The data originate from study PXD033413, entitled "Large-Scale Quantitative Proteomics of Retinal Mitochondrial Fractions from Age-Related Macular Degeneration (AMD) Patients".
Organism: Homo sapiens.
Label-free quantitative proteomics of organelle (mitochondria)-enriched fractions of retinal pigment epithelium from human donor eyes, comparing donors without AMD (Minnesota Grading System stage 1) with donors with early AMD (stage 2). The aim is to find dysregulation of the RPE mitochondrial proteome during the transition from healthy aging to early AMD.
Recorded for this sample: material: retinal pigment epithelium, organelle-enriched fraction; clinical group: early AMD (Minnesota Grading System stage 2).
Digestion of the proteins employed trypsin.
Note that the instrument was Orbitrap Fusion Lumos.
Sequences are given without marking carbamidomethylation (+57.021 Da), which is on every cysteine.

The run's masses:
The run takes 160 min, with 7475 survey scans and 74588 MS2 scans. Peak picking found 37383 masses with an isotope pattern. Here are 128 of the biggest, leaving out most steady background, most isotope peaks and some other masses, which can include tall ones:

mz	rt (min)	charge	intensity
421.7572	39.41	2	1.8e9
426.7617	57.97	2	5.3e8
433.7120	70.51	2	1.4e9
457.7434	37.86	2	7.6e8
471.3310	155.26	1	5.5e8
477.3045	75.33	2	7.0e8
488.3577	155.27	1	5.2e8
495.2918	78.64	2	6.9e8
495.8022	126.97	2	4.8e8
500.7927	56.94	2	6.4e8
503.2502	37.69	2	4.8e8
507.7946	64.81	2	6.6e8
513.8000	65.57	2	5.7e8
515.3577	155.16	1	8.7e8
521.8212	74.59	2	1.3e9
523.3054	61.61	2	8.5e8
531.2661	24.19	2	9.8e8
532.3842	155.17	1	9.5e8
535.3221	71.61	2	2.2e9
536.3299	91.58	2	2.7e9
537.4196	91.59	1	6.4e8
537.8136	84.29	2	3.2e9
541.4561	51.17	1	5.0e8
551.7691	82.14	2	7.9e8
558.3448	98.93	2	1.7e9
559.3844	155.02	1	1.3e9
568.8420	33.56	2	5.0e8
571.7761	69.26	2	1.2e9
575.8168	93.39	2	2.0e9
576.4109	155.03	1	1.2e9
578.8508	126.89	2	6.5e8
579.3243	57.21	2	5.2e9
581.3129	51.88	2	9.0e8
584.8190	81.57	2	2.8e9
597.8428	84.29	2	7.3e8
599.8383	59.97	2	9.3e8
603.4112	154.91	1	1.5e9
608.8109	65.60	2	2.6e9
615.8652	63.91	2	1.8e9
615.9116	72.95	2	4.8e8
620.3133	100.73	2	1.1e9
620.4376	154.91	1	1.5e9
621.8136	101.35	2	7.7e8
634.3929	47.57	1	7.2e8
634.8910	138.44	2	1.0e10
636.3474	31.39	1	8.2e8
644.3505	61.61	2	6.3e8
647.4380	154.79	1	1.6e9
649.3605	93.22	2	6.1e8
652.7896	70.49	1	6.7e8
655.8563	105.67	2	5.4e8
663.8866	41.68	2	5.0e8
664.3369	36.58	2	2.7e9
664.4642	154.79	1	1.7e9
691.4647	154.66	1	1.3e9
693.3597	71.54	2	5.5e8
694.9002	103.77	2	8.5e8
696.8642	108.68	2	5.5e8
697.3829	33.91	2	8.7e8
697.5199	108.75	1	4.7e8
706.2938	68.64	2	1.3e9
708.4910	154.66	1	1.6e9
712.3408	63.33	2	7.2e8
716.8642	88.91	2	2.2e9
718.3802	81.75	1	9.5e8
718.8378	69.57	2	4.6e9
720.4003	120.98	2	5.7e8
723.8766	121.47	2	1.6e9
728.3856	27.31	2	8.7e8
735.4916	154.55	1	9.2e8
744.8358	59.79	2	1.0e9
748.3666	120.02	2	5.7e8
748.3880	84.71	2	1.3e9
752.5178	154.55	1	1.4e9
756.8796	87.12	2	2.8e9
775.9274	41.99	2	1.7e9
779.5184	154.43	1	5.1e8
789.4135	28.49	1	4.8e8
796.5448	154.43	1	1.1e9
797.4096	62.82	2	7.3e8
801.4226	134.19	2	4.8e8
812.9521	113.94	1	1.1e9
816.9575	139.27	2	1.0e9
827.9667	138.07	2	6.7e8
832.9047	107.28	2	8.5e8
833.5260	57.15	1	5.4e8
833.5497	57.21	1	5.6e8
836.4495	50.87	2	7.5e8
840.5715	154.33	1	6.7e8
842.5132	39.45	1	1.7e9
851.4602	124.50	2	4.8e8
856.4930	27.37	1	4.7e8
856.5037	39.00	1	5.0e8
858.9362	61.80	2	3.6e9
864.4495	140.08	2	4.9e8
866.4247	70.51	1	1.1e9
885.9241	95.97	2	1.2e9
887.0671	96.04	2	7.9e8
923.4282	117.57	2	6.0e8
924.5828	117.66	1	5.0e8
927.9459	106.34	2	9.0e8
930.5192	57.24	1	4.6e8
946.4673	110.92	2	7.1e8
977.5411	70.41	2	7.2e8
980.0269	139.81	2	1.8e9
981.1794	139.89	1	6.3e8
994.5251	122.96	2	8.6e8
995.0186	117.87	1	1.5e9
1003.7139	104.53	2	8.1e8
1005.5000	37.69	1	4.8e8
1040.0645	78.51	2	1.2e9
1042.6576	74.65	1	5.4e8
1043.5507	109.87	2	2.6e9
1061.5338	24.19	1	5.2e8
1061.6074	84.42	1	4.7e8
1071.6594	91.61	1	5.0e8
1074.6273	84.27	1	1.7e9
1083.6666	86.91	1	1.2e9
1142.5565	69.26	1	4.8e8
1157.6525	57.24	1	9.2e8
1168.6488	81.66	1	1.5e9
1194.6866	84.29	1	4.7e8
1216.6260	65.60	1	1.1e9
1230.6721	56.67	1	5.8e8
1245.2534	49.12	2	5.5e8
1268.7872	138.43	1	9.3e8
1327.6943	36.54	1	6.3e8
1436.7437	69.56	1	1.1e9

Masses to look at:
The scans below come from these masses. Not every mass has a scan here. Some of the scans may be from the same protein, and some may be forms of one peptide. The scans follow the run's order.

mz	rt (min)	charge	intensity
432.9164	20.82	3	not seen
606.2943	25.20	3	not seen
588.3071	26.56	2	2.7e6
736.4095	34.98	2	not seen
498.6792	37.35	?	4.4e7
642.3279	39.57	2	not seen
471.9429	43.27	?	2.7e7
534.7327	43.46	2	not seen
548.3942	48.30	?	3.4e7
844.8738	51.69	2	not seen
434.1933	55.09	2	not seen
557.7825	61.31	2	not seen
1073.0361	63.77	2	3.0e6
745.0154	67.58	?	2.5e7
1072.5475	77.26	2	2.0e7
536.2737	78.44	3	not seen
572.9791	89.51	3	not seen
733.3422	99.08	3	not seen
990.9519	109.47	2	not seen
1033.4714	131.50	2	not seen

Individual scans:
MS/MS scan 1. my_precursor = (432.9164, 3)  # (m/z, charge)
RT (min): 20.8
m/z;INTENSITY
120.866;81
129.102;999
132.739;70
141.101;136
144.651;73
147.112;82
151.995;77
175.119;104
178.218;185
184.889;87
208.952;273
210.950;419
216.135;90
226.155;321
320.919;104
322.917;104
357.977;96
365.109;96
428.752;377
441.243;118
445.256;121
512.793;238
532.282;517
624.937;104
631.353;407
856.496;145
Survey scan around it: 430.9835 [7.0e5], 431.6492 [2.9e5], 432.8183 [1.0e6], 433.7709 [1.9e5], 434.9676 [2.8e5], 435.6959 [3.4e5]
Fragment annotation: 175.119 (y1 +R), 445.256 (y4 +AAQ), 532.282 (y5 +S), 631.353 (y6 +V), 856.496 (y8 +PK), 428.752 (y8(2+)), 512.793 (y10(2+) +PA), 441.243 (b5)
Sequence: GSKPAPKVSAAQR [0.99]

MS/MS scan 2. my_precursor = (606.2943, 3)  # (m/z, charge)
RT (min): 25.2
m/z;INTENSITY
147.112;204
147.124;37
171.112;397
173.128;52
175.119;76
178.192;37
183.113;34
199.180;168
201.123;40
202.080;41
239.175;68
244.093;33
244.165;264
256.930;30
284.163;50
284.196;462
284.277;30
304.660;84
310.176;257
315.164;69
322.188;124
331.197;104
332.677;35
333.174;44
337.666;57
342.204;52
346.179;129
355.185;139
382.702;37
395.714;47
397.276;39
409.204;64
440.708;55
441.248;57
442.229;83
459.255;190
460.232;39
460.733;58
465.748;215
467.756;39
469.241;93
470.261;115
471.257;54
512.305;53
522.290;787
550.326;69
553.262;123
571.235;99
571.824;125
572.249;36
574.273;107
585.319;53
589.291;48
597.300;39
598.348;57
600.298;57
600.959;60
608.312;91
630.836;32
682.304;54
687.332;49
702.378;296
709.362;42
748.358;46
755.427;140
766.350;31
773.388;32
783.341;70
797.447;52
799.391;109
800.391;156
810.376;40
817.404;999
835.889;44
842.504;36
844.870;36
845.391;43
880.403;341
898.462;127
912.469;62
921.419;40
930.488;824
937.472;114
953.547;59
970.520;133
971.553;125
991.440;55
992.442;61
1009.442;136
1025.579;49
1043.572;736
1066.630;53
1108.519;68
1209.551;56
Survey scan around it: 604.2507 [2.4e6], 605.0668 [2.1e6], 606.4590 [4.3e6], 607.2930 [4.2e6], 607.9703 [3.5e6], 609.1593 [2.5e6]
Fragment annotation: 147.112 (y1 +K), 310.176 (y2 +Y), 553.262 (y5 +AGD), 682.304 (y6 +E), 783.341 (y7 +T), 880.403 (y8 +P), 440.708 (y8(2+)), 1009.442 (y9 +E), 1108.519 (y10 +V), 1209.551 (y11 +T), 315.164 (b3 +KAD), 471.257 (b5 +GV), 608.312 (b6 +H), 304.660 (b6(2+)), 709.362 (b7 +T), 355.185 (b7(2+)), 937.472 (b9 +VE), 469.241 (b9(2+)), 835.889 (b16(2+)), 991.440 (y9-H2O), 183.113 (b2-NH3), 346.179 (b7-H2O(2+)), 395.714 (b8-H2O(2+)), 460.232 (b9-H2O(2+)), 460.733 (b9-NH3(2+)), 600.298 (prec-H2O(3+)), 244.093 (internal ADG), 571.235 (internal PTEAGD), 992.442 (y9-H2O isotope)
Sequence: KADGVHTVEPTEAGDYK [0.99]

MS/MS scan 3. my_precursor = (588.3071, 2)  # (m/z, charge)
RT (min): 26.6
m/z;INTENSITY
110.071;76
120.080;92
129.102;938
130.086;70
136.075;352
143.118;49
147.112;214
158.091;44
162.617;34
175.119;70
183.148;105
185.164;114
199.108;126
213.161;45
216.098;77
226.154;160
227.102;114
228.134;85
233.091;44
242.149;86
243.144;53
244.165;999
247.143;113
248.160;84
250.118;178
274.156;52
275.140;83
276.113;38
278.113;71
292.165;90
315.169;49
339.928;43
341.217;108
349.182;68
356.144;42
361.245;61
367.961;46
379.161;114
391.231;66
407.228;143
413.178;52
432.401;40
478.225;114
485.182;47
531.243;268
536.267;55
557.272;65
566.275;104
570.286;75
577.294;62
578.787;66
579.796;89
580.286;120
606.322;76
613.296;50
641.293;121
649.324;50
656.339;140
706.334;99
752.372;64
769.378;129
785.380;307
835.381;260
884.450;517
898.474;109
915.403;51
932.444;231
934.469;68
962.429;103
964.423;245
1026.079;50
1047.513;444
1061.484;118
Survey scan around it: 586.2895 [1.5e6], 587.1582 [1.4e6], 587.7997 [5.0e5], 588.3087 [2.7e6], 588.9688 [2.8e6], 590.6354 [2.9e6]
Fragment annotation: 147.112 (y1 +K), 244.165 (y2 +P), 407.228 (y3 +Y), 570.286 (y4 +Y), 785.380 (y6 +SQ), 884.450 (y7 +V), 1047.513 (y8 +Y), 292.165 (b2 +KY), 391.231 (b3 +V), 606.322 (b5 +SQ), 769.378 (b6 +Y), 932.444 (b7 +Y), 129.102 (y1-H2O), 130.086 (y1-NH3), 226.154 (y2-H2O), 274.156 (b2-H2O), 275.140 (b2-NH3), 579.796 (prec-NH3(2+)), 216.098 (internal SQ), 379.161 (internal SQY), 478.225 (internal YVSQ), 136.075 (imm(Y))
Sequence: KYVSQYYPK [0.99]

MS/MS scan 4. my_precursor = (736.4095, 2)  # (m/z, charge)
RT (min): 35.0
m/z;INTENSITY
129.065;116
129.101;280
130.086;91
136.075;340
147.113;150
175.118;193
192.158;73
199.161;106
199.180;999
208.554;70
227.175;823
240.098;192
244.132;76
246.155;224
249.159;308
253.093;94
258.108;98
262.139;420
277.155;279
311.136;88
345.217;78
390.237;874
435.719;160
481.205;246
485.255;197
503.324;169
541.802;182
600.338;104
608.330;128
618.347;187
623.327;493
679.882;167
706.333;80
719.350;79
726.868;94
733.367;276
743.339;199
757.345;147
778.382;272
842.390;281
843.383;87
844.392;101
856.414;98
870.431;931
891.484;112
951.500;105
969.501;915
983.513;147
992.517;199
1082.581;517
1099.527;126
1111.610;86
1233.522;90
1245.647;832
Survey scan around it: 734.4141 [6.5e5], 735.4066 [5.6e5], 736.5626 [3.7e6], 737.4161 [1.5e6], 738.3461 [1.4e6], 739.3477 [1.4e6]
Fragment annotation: 147.113 (y1 +K), 262.139 (y2 +D), 618.347 (y5 +EVK), 733.367 (y6 +D), 870.431 (y7 +H), 435.719 (y7(2+)), 969.501 (y8 +V), 485.255 (y8(2+)), 1245.647 (y10 +YI), 623.327 (y10(2+)), 227.175 (b2 +II), 390.237 (b3 +Y), 503.324 (b4 +I), 983.513 (b8), 1082.581 (b9 +V), 541.802 (b9(2+)), 129.101 (y1-H2O), 130.086 (y1-NH3), 244.132 (y2-H2O), 600.338 (y5-H2O), 951.500 (y8-H2O), 199.180 (a2), 249.159 (internal IY-CO), 253.093 (internal HD), 277.155 (internal IY), 481.205 (internal VHDE), 136.075 (imm(Y))
Sequence: IIYIVHDEVKDK [0.99]

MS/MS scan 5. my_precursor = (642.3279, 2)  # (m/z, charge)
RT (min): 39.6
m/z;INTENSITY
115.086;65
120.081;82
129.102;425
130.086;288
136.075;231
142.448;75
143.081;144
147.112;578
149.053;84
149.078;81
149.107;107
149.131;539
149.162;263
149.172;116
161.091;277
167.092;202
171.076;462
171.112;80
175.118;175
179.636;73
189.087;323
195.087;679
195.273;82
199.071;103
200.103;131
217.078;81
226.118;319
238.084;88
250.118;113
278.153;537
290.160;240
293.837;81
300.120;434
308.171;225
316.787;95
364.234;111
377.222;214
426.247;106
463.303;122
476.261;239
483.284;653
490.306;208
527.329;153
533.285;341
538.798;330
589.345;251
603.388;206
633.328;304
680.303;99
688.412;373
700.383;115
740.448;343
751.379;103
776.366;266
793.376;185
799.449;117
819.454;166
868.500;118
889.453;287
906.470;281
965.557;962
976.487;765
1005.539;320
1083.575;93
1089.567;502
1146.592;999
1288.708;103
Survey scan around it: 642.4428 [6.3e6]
Fragment annotation: 175.118 (y1 +R), 533.285 (y4 +QMV), 776.366 (y6 +QD), 889.453 (y7 +L), 976.487 (y8 +S), 1089.567 (y9 +L), 1146.592 (y10 +G), 195.087 (b2 +HG), 308.171 (b3 +L), 290.160 (b3-H2O), 167.092 (a2), 633.328 (prec-H2O(2+))
Sequence: HGLSLQDQMVR [0.99]

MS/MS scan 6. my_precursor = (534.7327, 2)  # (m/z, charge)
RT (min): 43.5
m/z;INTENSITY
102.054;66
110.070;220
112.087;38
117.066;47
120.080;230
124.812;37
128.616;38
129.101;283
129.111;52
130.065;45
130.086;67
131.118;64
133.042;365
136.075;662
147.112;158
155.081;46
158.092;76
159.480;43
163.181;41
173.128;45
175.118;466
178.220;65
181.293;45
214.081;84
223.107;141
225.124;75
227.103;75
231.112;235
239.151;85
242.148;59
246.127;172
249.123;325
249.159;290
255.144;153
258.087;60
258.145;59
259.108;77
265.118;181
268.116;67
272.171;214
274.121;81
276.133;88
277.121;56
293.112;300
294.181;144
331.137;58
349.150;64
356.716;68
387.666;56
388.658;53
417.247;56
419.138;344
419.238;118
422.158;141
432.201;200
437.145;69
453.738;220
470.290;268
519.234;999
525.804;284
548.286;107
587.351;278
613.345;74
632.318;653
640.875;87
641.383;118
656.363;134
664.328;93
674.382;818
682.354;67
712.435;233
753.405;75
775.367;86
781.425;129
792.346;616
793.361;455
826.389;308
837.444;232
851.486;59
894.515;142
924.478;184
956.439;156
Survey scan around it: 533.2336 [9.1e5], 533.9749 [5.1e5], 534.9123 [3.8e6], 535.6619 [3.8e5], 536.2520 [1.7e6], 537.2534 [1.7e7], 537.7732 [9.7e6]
Fragment annotation: 175.118 (y1 +R), 272.171 (y2 +P), 432.201 (y3 +C), 519.234 (y4 +S), 632.318 (y5 +L), 792.346 (y6 +C), 277.121 (b2 +EF), 437.145 (b3 +C), 158.092 (y1-NH3), 255.144 (y2-NH3), 259.108 (b2-H2O), 419.138 (b3-H2O), 102.054 (a1), 249.123 (a2), 112.087 (imm(R-NH3)), 120.080 (imm(F)), 133.042 (imm(C(cam)))
Sequence: EFCLSCPR [0.99]

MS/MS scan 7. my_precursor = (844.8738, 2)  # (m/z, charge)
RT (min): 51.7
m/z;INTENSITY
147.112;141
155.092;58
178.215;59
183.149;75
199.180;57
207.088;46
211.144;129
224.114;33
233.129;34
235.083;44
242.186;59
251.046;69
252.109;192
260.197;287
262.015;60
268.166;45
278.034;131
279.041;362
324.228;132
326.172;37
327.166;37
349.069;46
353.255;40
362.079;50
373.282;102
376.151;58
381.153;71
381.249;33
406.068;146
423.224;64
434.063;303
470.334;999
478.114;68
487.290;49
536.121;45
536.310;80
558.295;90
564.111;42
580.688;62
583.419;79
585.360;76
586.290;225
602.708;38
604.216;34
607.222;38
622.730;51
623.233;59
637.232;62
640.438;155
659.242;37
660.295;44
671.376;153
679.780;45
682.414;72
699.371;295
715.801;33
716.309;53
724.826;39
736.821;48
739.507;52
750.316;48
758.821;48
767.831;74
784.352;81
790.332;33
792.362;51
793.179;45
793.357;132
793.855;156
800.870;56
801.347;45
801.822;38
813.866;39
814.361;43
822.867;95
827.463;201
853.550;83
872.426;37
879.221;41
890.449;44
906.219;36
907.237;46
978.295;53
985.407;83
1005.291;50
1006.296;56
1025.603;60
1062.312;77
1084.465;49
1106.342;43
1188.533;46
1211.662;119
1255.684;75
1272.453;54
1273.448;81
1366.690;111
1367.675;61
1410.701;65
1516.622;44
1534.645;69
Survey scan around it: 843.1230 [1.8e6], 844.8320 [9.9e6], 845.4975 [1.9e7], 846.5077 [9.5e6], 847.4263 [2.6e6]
Fragment annotation: 147.112 (y1 +K), 260.197 (y2 +I), 373.282 (y3 +I), 583.419 (y5 +PL), 640.438 (y6 +G), 739.507 (y7 +V), 853.550 (y8 +N), 1025.603 (y10 +GD), 1255.684 (y12 +ET), 252.109 (b2 +HN), 434.063 (b3 +E(+52.91)), 1106.342 (b10), 242.186 (y2-H2O), 1534.645 (y14-NH3), 767.831 (y14-NH3(2+)), 235.083 (b2-NH3), 224.114 (a2), 406.068 (a3), 268.166 (internal GPL), 324.228 (internal PLI), 381.249 (internal GPLI)
Sequence: HNEETGDNVGPLIIK with an iron(III) ion in place of three protons (+52.911 Da); the site is not settled [0.90]

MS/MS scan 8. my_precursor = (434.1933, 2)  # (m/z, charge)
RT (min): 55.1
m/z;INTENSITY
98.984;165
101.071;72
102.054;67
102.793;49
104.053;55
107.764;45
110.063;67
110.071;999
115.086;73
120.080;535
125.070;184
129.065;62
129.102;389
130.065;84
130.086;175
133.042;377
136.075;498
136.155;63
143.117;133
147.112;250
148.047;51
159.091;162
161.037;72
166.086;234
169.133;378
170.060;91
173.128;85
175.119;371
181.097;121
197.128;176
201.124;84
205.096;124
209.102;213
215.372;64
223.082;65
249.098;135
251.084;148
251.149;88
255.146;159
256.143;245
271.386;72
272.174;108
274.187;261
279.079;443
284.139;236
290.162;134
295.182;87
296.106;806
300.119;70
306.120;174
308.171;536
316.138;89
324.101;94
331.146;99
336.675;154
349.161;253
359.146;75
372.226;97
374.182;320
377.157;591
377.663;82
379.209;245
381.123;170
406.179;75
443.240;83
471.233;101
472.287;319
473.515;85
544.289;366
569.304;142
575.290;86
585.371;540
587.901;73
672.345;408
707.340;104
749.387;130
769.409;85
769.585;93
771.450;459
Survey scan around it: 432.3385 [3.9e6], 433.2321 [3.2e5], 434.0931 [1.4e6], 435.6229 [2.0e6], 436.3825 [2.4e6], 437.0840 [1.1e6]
Fragment annotation: 166.086 (y1 +F), 374.182 (y3 +HA), 544.289 (y5 +GL), 707.340 (y6 +Y), 324.101 (b2 +CY), 381.123 (b3 +G), 316.138 (b5(2+) +LH), 133.042 (a1), 296.106 (a2), 308.171 (internal GLH), 379.209 (internal GLHA), 471.233 (internal YGLH), 110.071 (imm(H)), 120.080 (imm(F)), 136.075 (imm(Y))
Sequence: CYGLHAF [0.70]

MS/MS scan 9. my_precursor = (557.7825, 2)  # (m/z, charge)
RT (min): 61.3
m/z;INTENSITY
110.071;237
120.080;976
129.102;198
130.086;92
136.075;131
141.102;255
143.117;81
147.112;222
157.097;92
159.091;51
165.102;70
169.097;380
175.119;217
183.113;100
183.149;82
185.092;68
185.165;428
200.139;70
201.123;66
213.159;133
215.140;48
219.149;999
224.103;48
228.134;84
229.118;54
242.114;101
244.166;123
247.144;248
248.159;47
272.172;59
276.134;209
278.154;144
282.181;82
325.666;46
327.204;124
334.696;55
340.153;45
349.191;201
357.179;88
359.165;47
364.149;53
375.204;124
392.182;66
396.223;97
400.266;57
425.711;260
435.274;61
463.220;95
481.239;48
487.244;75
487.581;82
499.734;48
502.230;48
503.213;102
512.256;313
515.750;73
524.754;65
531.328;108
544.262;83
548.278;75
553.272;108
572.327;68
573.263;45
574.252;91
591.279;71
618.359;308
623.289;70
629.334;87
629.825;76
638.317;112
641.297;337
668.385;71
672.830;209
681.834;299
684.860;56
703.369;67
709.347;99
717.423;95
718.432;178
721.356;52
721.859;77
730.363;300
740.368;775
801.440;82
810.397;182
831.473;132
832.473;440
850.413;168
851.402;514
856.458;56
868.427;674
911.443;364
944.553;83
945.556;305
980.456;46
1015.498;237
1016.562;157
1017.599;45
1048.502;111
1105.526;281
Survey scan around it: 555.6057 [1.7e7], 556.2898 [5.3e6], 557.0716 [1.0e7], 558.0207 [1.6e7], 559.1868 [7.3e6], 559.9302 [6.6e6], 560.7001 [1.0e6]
Fragment annotation: 147.112 (y1 +K), 278.154 (y2 +M), 349.191 (y3 +A), 512.256 (y4 +Y), 641.297 (y5 +E), 740.368 (y6 +V), 868.427 (y7 +Q), 1015.498 (y8 +F), 247.144 (b2 +VF), 375.204 (b3 +Q), 129.102 (y1-H2O), 130.086 (y1-NH3), 623.289 (y5-H2O), 850.413 (y7-H2O), 851.402 (y7-NH3), 425.711 (y7-H2O(2+)), 499.734 (y8-NH3(2+)), 219.149 (a2), 200.139 (internal QV-CO), 201.123 (internal VE-CO), 228.134 (internal QV), 229.118 (internal VE), 276.134 (internal FQ), 357.179 (internal QVE), 364.149 (internal EYA), 392.182 (internal VEY), 463.220 (internal VEYA), 120.080 (imm(F)), 136.075 (imm(Y))
Sequence: VFQVEYAMK [0.99]

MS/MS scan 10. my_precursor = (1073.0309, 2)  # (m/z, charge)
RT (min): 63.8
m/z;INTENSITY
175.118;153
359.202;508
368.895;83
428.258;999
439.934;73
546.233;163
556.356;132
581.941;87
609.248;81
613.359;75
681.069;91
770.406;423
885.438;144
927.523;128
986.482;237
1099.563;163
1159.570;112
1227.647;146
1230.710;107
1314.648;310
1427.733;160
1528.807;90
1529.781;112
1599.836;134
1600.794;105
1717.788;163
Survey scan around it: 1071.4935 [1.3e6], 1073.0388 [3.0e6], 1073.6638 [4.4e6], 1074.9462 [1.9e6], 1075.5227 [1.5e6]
Fragment annotation: 175.118 (y1 +R), 428.258 (y4 +PVG), 770.406 (y7 +NID), 885.438 (y8 +N(+0.98)), 986.482 (y9 +T), 1099.563 (y10 +I), 1227.647 (y11 +Q), 1314.648 (y12 +S), 1427.733 (y13 +L), 1528.807 (y14 +T), 1599.836 (y15 +A), 546.233 (b5), 1159.570 (b11), 1717.788 (b16)
Sequence: KACADATLSQITN(+0.98)NIDPVGR [0.95]

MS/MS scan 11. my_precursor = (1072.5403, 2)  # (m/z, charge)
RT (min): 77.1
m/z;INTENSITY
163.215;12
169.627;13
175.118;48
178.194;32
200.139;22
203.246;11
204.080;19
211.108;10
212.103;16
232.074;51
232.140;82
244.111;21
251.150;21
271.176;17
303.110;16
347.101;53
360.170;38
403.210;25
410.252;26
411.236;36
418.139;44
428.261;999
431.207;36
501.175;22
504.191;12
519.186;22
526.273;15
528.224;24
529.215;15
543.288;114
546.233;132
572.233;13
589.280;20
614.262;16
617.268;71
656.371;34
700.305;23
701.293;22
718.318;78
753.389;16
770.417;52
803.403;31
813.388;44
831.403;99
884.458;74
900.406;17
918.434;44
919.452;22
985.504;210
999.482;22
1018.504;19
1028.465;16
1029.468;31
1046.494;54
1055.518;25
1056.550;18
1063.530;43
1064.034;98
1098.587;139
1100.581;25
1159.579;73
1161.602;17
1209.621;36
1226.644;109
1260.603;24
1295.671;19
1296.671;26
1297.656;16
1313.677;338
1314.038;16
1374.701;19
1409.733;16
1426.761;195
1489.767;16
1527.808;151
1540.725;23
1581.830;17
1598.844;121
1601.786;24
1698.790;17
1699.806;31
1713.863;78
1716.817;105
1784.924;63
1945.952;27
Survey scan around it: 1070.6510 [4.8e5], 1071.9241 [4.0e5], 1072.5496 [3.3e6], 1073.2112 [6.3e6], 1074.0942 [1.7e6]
Compared with scan 10, the neutral mass is about 0.98 Da lighter. Recurring here: scan 10's b5, b11, y1, y4 and y7. Shifted by that mass: scan 10's b16 to 1716.817, y8 to 884.458, y9 to 985.504, y10 to 1098.587, y11 to 1226.644.
Fragment annotation: 175.118 (y1 +R), 232.140 (y2 +G), 428.261 (y4 +PV), 543.288 (y5 +D), 656.371 (y6 +I), 770.417 (y7 +N), 884.458 (y8 +N), 985.504 (y9 +T), 1098.587 (y10 +I), 1226.644 (y11 +Q), 1313.677 (y12 +S), 1426.761 (y13 +L), 1527.808 (y14 +T), 1598.844 (y15 +A), 1713.863 (y16 +D), 1784.924 (y17 +A), 200.139 (b2 +KA), 360.170 (b3 +C), 431.207 (b4 +A), 546.233 (b5 +D), 617.268 (b6 +A), 718.318 (b7 +T), 831.403 (b8 +L), 918.434 (b9 +S), 1046.494 (b10 +Q), 1159.579 (b11 +I), 1601.786 (b15), 1716.817 (b16 +D), 410.252 (y4-H2O), 411.236 (y4-NH3), 753.389 (y7-NH3), 1209.621 (y11-NH3), 1295.671 (y12-H2O), 1409.733 (y13-NH3), 1581.830 (y15-NH3), 999.482 (y19-H2O(2+)), 528.224 (b5-H2O), 700.305 (b7-H2O), 701.293 (b7-NH3), 813.388 (b8-H2O), 1029.468 (b10-NH3), 1699.806 (b16-NH3), 403.210 (a4), 803.403 (a8), 1018.504 (a10), 1063.530 (prec-H2O(2+)), 1064.034 (prec-NH3(2+)), 204.080 (internal AC-CO), 232.074 (internal AC), 303.110 (internal ACA), 347.101 (internal CAD), 418.139 (internal ACAD), 1296.671 (y12-H2O isotope)
Sequence: KACADATLSQITNNIDPVGR [0.99]

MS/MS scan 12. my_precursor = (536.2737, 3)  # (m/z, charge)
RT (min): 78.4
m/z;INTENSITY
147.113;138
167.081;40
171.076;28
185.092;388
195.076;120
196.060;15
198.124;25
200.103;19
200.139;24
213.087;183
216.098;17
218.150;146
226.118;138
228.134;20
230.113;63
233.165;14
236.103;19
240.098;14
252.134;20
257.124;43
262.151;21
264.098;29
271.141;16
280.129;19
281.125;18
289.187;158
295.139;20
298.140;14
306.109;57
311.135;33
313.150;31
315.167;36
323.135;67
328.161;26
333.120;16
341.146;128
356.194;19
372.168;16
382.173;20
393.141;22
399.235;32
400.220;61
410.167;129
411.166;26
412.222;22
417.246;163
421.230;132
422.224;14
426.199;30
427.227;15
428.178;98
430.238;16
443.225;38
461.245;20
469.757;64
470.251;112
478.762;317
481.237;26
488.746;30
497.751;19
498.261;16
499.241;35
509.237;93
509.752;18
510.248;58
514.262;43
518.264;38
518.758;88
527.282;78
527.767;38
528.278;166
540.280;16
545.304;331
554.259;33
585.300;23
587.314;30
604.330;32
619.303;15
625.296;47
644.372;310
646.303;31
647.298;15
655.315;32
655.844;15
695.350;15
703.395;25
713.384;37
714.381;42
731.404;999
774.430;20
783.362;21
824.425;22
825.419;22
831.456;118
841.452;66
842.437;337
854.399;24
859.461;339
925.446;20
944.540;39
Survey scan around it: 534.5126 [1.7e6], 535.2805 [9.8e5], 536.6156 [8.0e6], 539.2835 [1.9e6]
Fragment annotation: 147.113 (y1 +K), 604.330 (y5), 703.395 (y6 +V), 774.430 (y7 +A), 831.456 (y8 +G), 944.540 (y9 +L)
Sequence: (-17.03)-QAVSM(+15.99)FLGAVEEAKK [0.90]

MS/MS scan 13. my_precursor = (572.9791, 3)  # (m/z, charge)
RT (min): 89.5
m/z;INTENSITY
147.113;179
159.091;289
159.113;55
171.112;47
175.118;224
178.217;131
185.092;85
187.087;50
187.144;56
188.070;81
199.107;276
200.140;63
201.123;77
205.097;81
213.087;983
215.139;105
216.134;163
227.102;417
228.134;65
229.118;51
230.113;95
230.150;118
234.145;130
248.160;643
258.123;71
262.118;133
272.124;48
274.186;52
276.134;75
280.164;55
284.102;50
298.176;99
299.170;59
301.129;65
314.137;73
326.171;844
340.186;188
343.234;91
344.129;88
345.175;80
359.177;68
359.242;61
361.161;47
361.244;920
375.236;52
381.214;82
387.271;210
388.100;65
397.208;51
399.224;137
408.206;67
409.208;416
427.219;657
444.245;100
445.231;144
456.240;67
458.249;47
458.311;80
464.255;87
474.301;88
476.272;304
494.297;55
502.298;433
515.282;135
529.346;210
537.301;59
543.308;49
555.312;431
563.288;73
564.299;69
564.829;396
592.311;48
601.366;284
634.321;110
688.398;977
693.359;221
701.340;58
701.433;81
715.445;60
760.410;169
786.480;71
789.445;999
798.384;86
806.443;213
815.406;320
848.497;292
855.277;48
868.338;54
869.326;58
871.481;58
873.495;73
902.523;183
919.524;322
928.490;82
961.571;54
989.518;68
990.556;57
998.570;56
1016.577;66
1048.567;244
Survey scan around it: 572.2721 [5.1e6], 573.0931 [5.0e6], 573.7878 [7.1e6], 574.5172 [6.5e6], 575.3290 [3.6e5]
Fragment annotation: 175.118 (y1 +R), 274.186 (y2 +V), 387.271 (y3 +L), 502.298 (y4 +D), 601.366 (y5 +V), 688.398 (y6 +S), 789.445 (y7 +T), 902.523 (y8 +L), 1016.577 (y9 +N), 216.134 (b2 +SK), 345.175 (b3 +E), 444.245 (b4 +V), 515.282 (b5 +A), 815.406 (b7 +WN), 408.206 (b7(2+)), 928.490 (b8 +L), 998.570 (y9-H2O), 806.443 (y14-H2O(2+)), 199.107 (b2-NH3), 427.219 (b4-NH3), 798.384 (b7-NH3), 456.240 (b8-NH3(2+)), 159.091 (imm(W))
Sequence: SKEVAWNLTSVDLVR [0.99]

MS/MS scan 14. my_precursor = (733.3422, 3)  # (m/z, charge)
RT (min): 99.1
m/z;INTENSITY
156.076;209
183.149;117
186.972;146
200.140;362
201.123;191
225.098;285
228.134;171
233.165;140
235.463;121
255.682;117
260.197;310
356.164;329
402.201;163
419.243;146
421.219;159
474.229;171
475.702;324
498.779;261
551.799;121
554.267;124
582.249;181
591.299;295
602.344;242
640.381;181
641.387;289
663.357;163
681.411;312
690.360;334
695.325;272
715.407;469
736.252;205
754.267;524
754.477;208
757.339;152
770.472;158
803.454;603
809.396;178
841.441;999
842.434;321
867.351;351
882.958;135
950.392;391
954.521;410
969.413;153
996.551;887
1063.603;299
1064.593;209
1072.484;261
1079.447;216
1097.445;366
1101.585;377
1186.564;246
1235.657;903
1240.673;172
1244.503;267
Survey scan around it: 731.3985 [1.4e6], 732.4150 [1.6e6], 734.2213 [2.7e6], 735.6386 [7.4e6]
Fragment annotation: 260.197 (y2 +LK), 681.411 (y6), 841.441 (y7 +C), 421.219 (y7(2+)), 954.521 (y8 +L), 1101.585 (y9 +F), 754.267 (b6), 867.351 (b7 +L), 1097.445 (b9 +TE), 1244.503 (b10 +F), 736.252 (b6-H2O), 950.392 (b8-H2O), 475.702 (b8-H2O(2+)), 1079.447 (b9-H2O), 225.098 (a2)
Sequence: N(+0.98)HQEEDLTEFLCANHVLK [0.85]

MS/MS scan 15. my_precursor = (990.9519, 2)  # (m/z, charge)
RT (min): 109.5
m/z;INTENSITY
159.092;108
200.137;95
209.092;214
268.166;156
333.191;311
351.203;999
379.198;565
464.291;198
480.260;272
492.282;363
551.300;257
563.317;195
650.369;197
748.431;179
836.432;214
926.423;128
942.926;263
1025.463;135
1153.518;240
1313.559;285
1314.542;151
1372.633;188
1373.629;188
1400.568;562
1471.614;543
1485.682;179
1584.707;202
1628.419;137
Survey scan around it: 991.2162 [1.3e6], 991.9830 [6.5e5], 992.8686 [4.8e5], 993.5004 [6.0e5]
Fragment annotation: 333.191 (y2 +WK), 480.260 (y3 +F), 551.300 (y4 +A), 650.369 (y5 +V), 836.432 (y7 +GE), 1153.518 (y10 +SDD), 1313.559 (y11 +C), 1400.568 (y12 +S), 1471.614 (y13 +A), 1584.707 (y14 +L), 926.423 (y17(2+) +PGL), 209.092 (b2-H2O), 379.198 (b4-H2O), 492.282 (b5-H2O), 563.317 (b6-H2O), 268.166 (internal PGL), 159.092 (imm(W))
Sequence: EPGLLASCSDDGEVAFWK [0.99]

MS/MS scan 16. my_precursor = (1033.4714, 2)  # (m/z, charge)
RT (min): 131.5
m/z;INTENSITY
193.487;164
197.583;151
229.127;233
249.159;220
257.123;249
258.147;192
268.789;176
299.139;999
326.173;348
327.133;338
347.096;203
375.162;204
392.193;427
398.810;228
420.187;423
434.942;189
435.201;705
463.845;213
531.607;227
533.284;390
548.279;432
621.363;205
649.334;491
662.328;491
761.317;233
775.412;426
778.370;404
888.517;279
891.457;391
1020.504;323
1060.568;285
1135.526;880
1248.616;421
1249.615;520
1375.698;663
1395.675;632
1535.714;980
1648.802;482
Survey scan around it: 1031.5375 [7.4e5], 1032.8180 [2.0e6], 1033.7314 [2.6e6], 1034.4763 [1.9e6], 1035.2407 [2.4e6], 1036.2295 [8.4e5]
Fragment annotation: 435.201 (y3 +CQK), 548.279 (y4 +L), 649.334 (y5 +T), 778.370 (y6 +E), 891.457 (y7 +L), 1020.504 (y8 +E), 1135.526 (y9 +D), 1248.616 (y10 +I), 1395.675 (y11 +F), 327.133 (b2 +YY), 258.147 (y2-NH3), 299.139 (a2), 1249.615 (y10 isotope)
Sequence: YYGGTEFIDELETLCQK [0.99]

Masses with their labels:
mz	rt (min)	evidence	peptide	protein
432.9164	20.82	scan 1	GSKPAPKVSAAQR	HP1BP3
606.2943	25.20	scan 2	KADGVHTVEPTEAGDYK	TMED1
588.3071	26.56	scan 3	KYVSQYYPK	HP1BP3
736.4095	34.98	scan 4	IIYIVHDEVKDK	PSMA3
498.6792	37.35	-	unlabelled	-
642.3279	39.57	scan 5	HGLSLQDQMVR	ATP13A2
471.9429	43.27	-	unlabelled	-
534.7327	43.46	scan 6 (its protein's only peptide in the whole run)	EFCLSCPR	PIGH (rests on one peptide)
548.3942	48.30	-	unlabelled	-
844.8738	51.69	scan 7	HNEETGDNVGPLIIK + an iron(III) ion in place of three protons (+52.911 Da) (site open)	CISD1
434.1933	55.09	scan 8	CYGLHAF (uncertain)	ACOX1, if the peptide is right
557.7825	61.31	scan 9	VFQVEYAMK	PSMA3
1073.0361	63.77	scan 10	KACADATLSQITN(+0.98)NIDPVGR	GNB1
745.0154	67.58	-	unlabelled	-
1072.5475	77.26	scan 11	KACADATLSQITNNIDPVGR	GNB1
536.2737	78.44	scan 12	(-17.03)-QAVSM(+15.99)FLGAVEEAKK	ALDH7A1
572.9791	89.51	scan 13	SKEVAWNLTSVDLVR	ACOX1
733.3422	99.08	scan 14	N(+0.98)HQEEDLTEFLCANHVLK	CNPY3
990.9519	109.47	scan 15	EPGLLASCSDDGEVAFWK	CIAO1
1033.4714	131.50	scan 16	YYGGTEFIDELETLCQK	SHMT1

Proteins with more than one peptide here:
- Scans 1 and 3: 2 peptides of Heterochromatin protein 1-binding protein 3 (HP1BP3, Q5SSJ5). These scans cover residues 283-291 and 476-488 of its 553 residues.
- Scans 4 and 9: 2 peptides of Proteasome subunit alpha type-3 (PSMA3, P25788). These scans cover residues 21-29 and 197-208 of its 255 residues.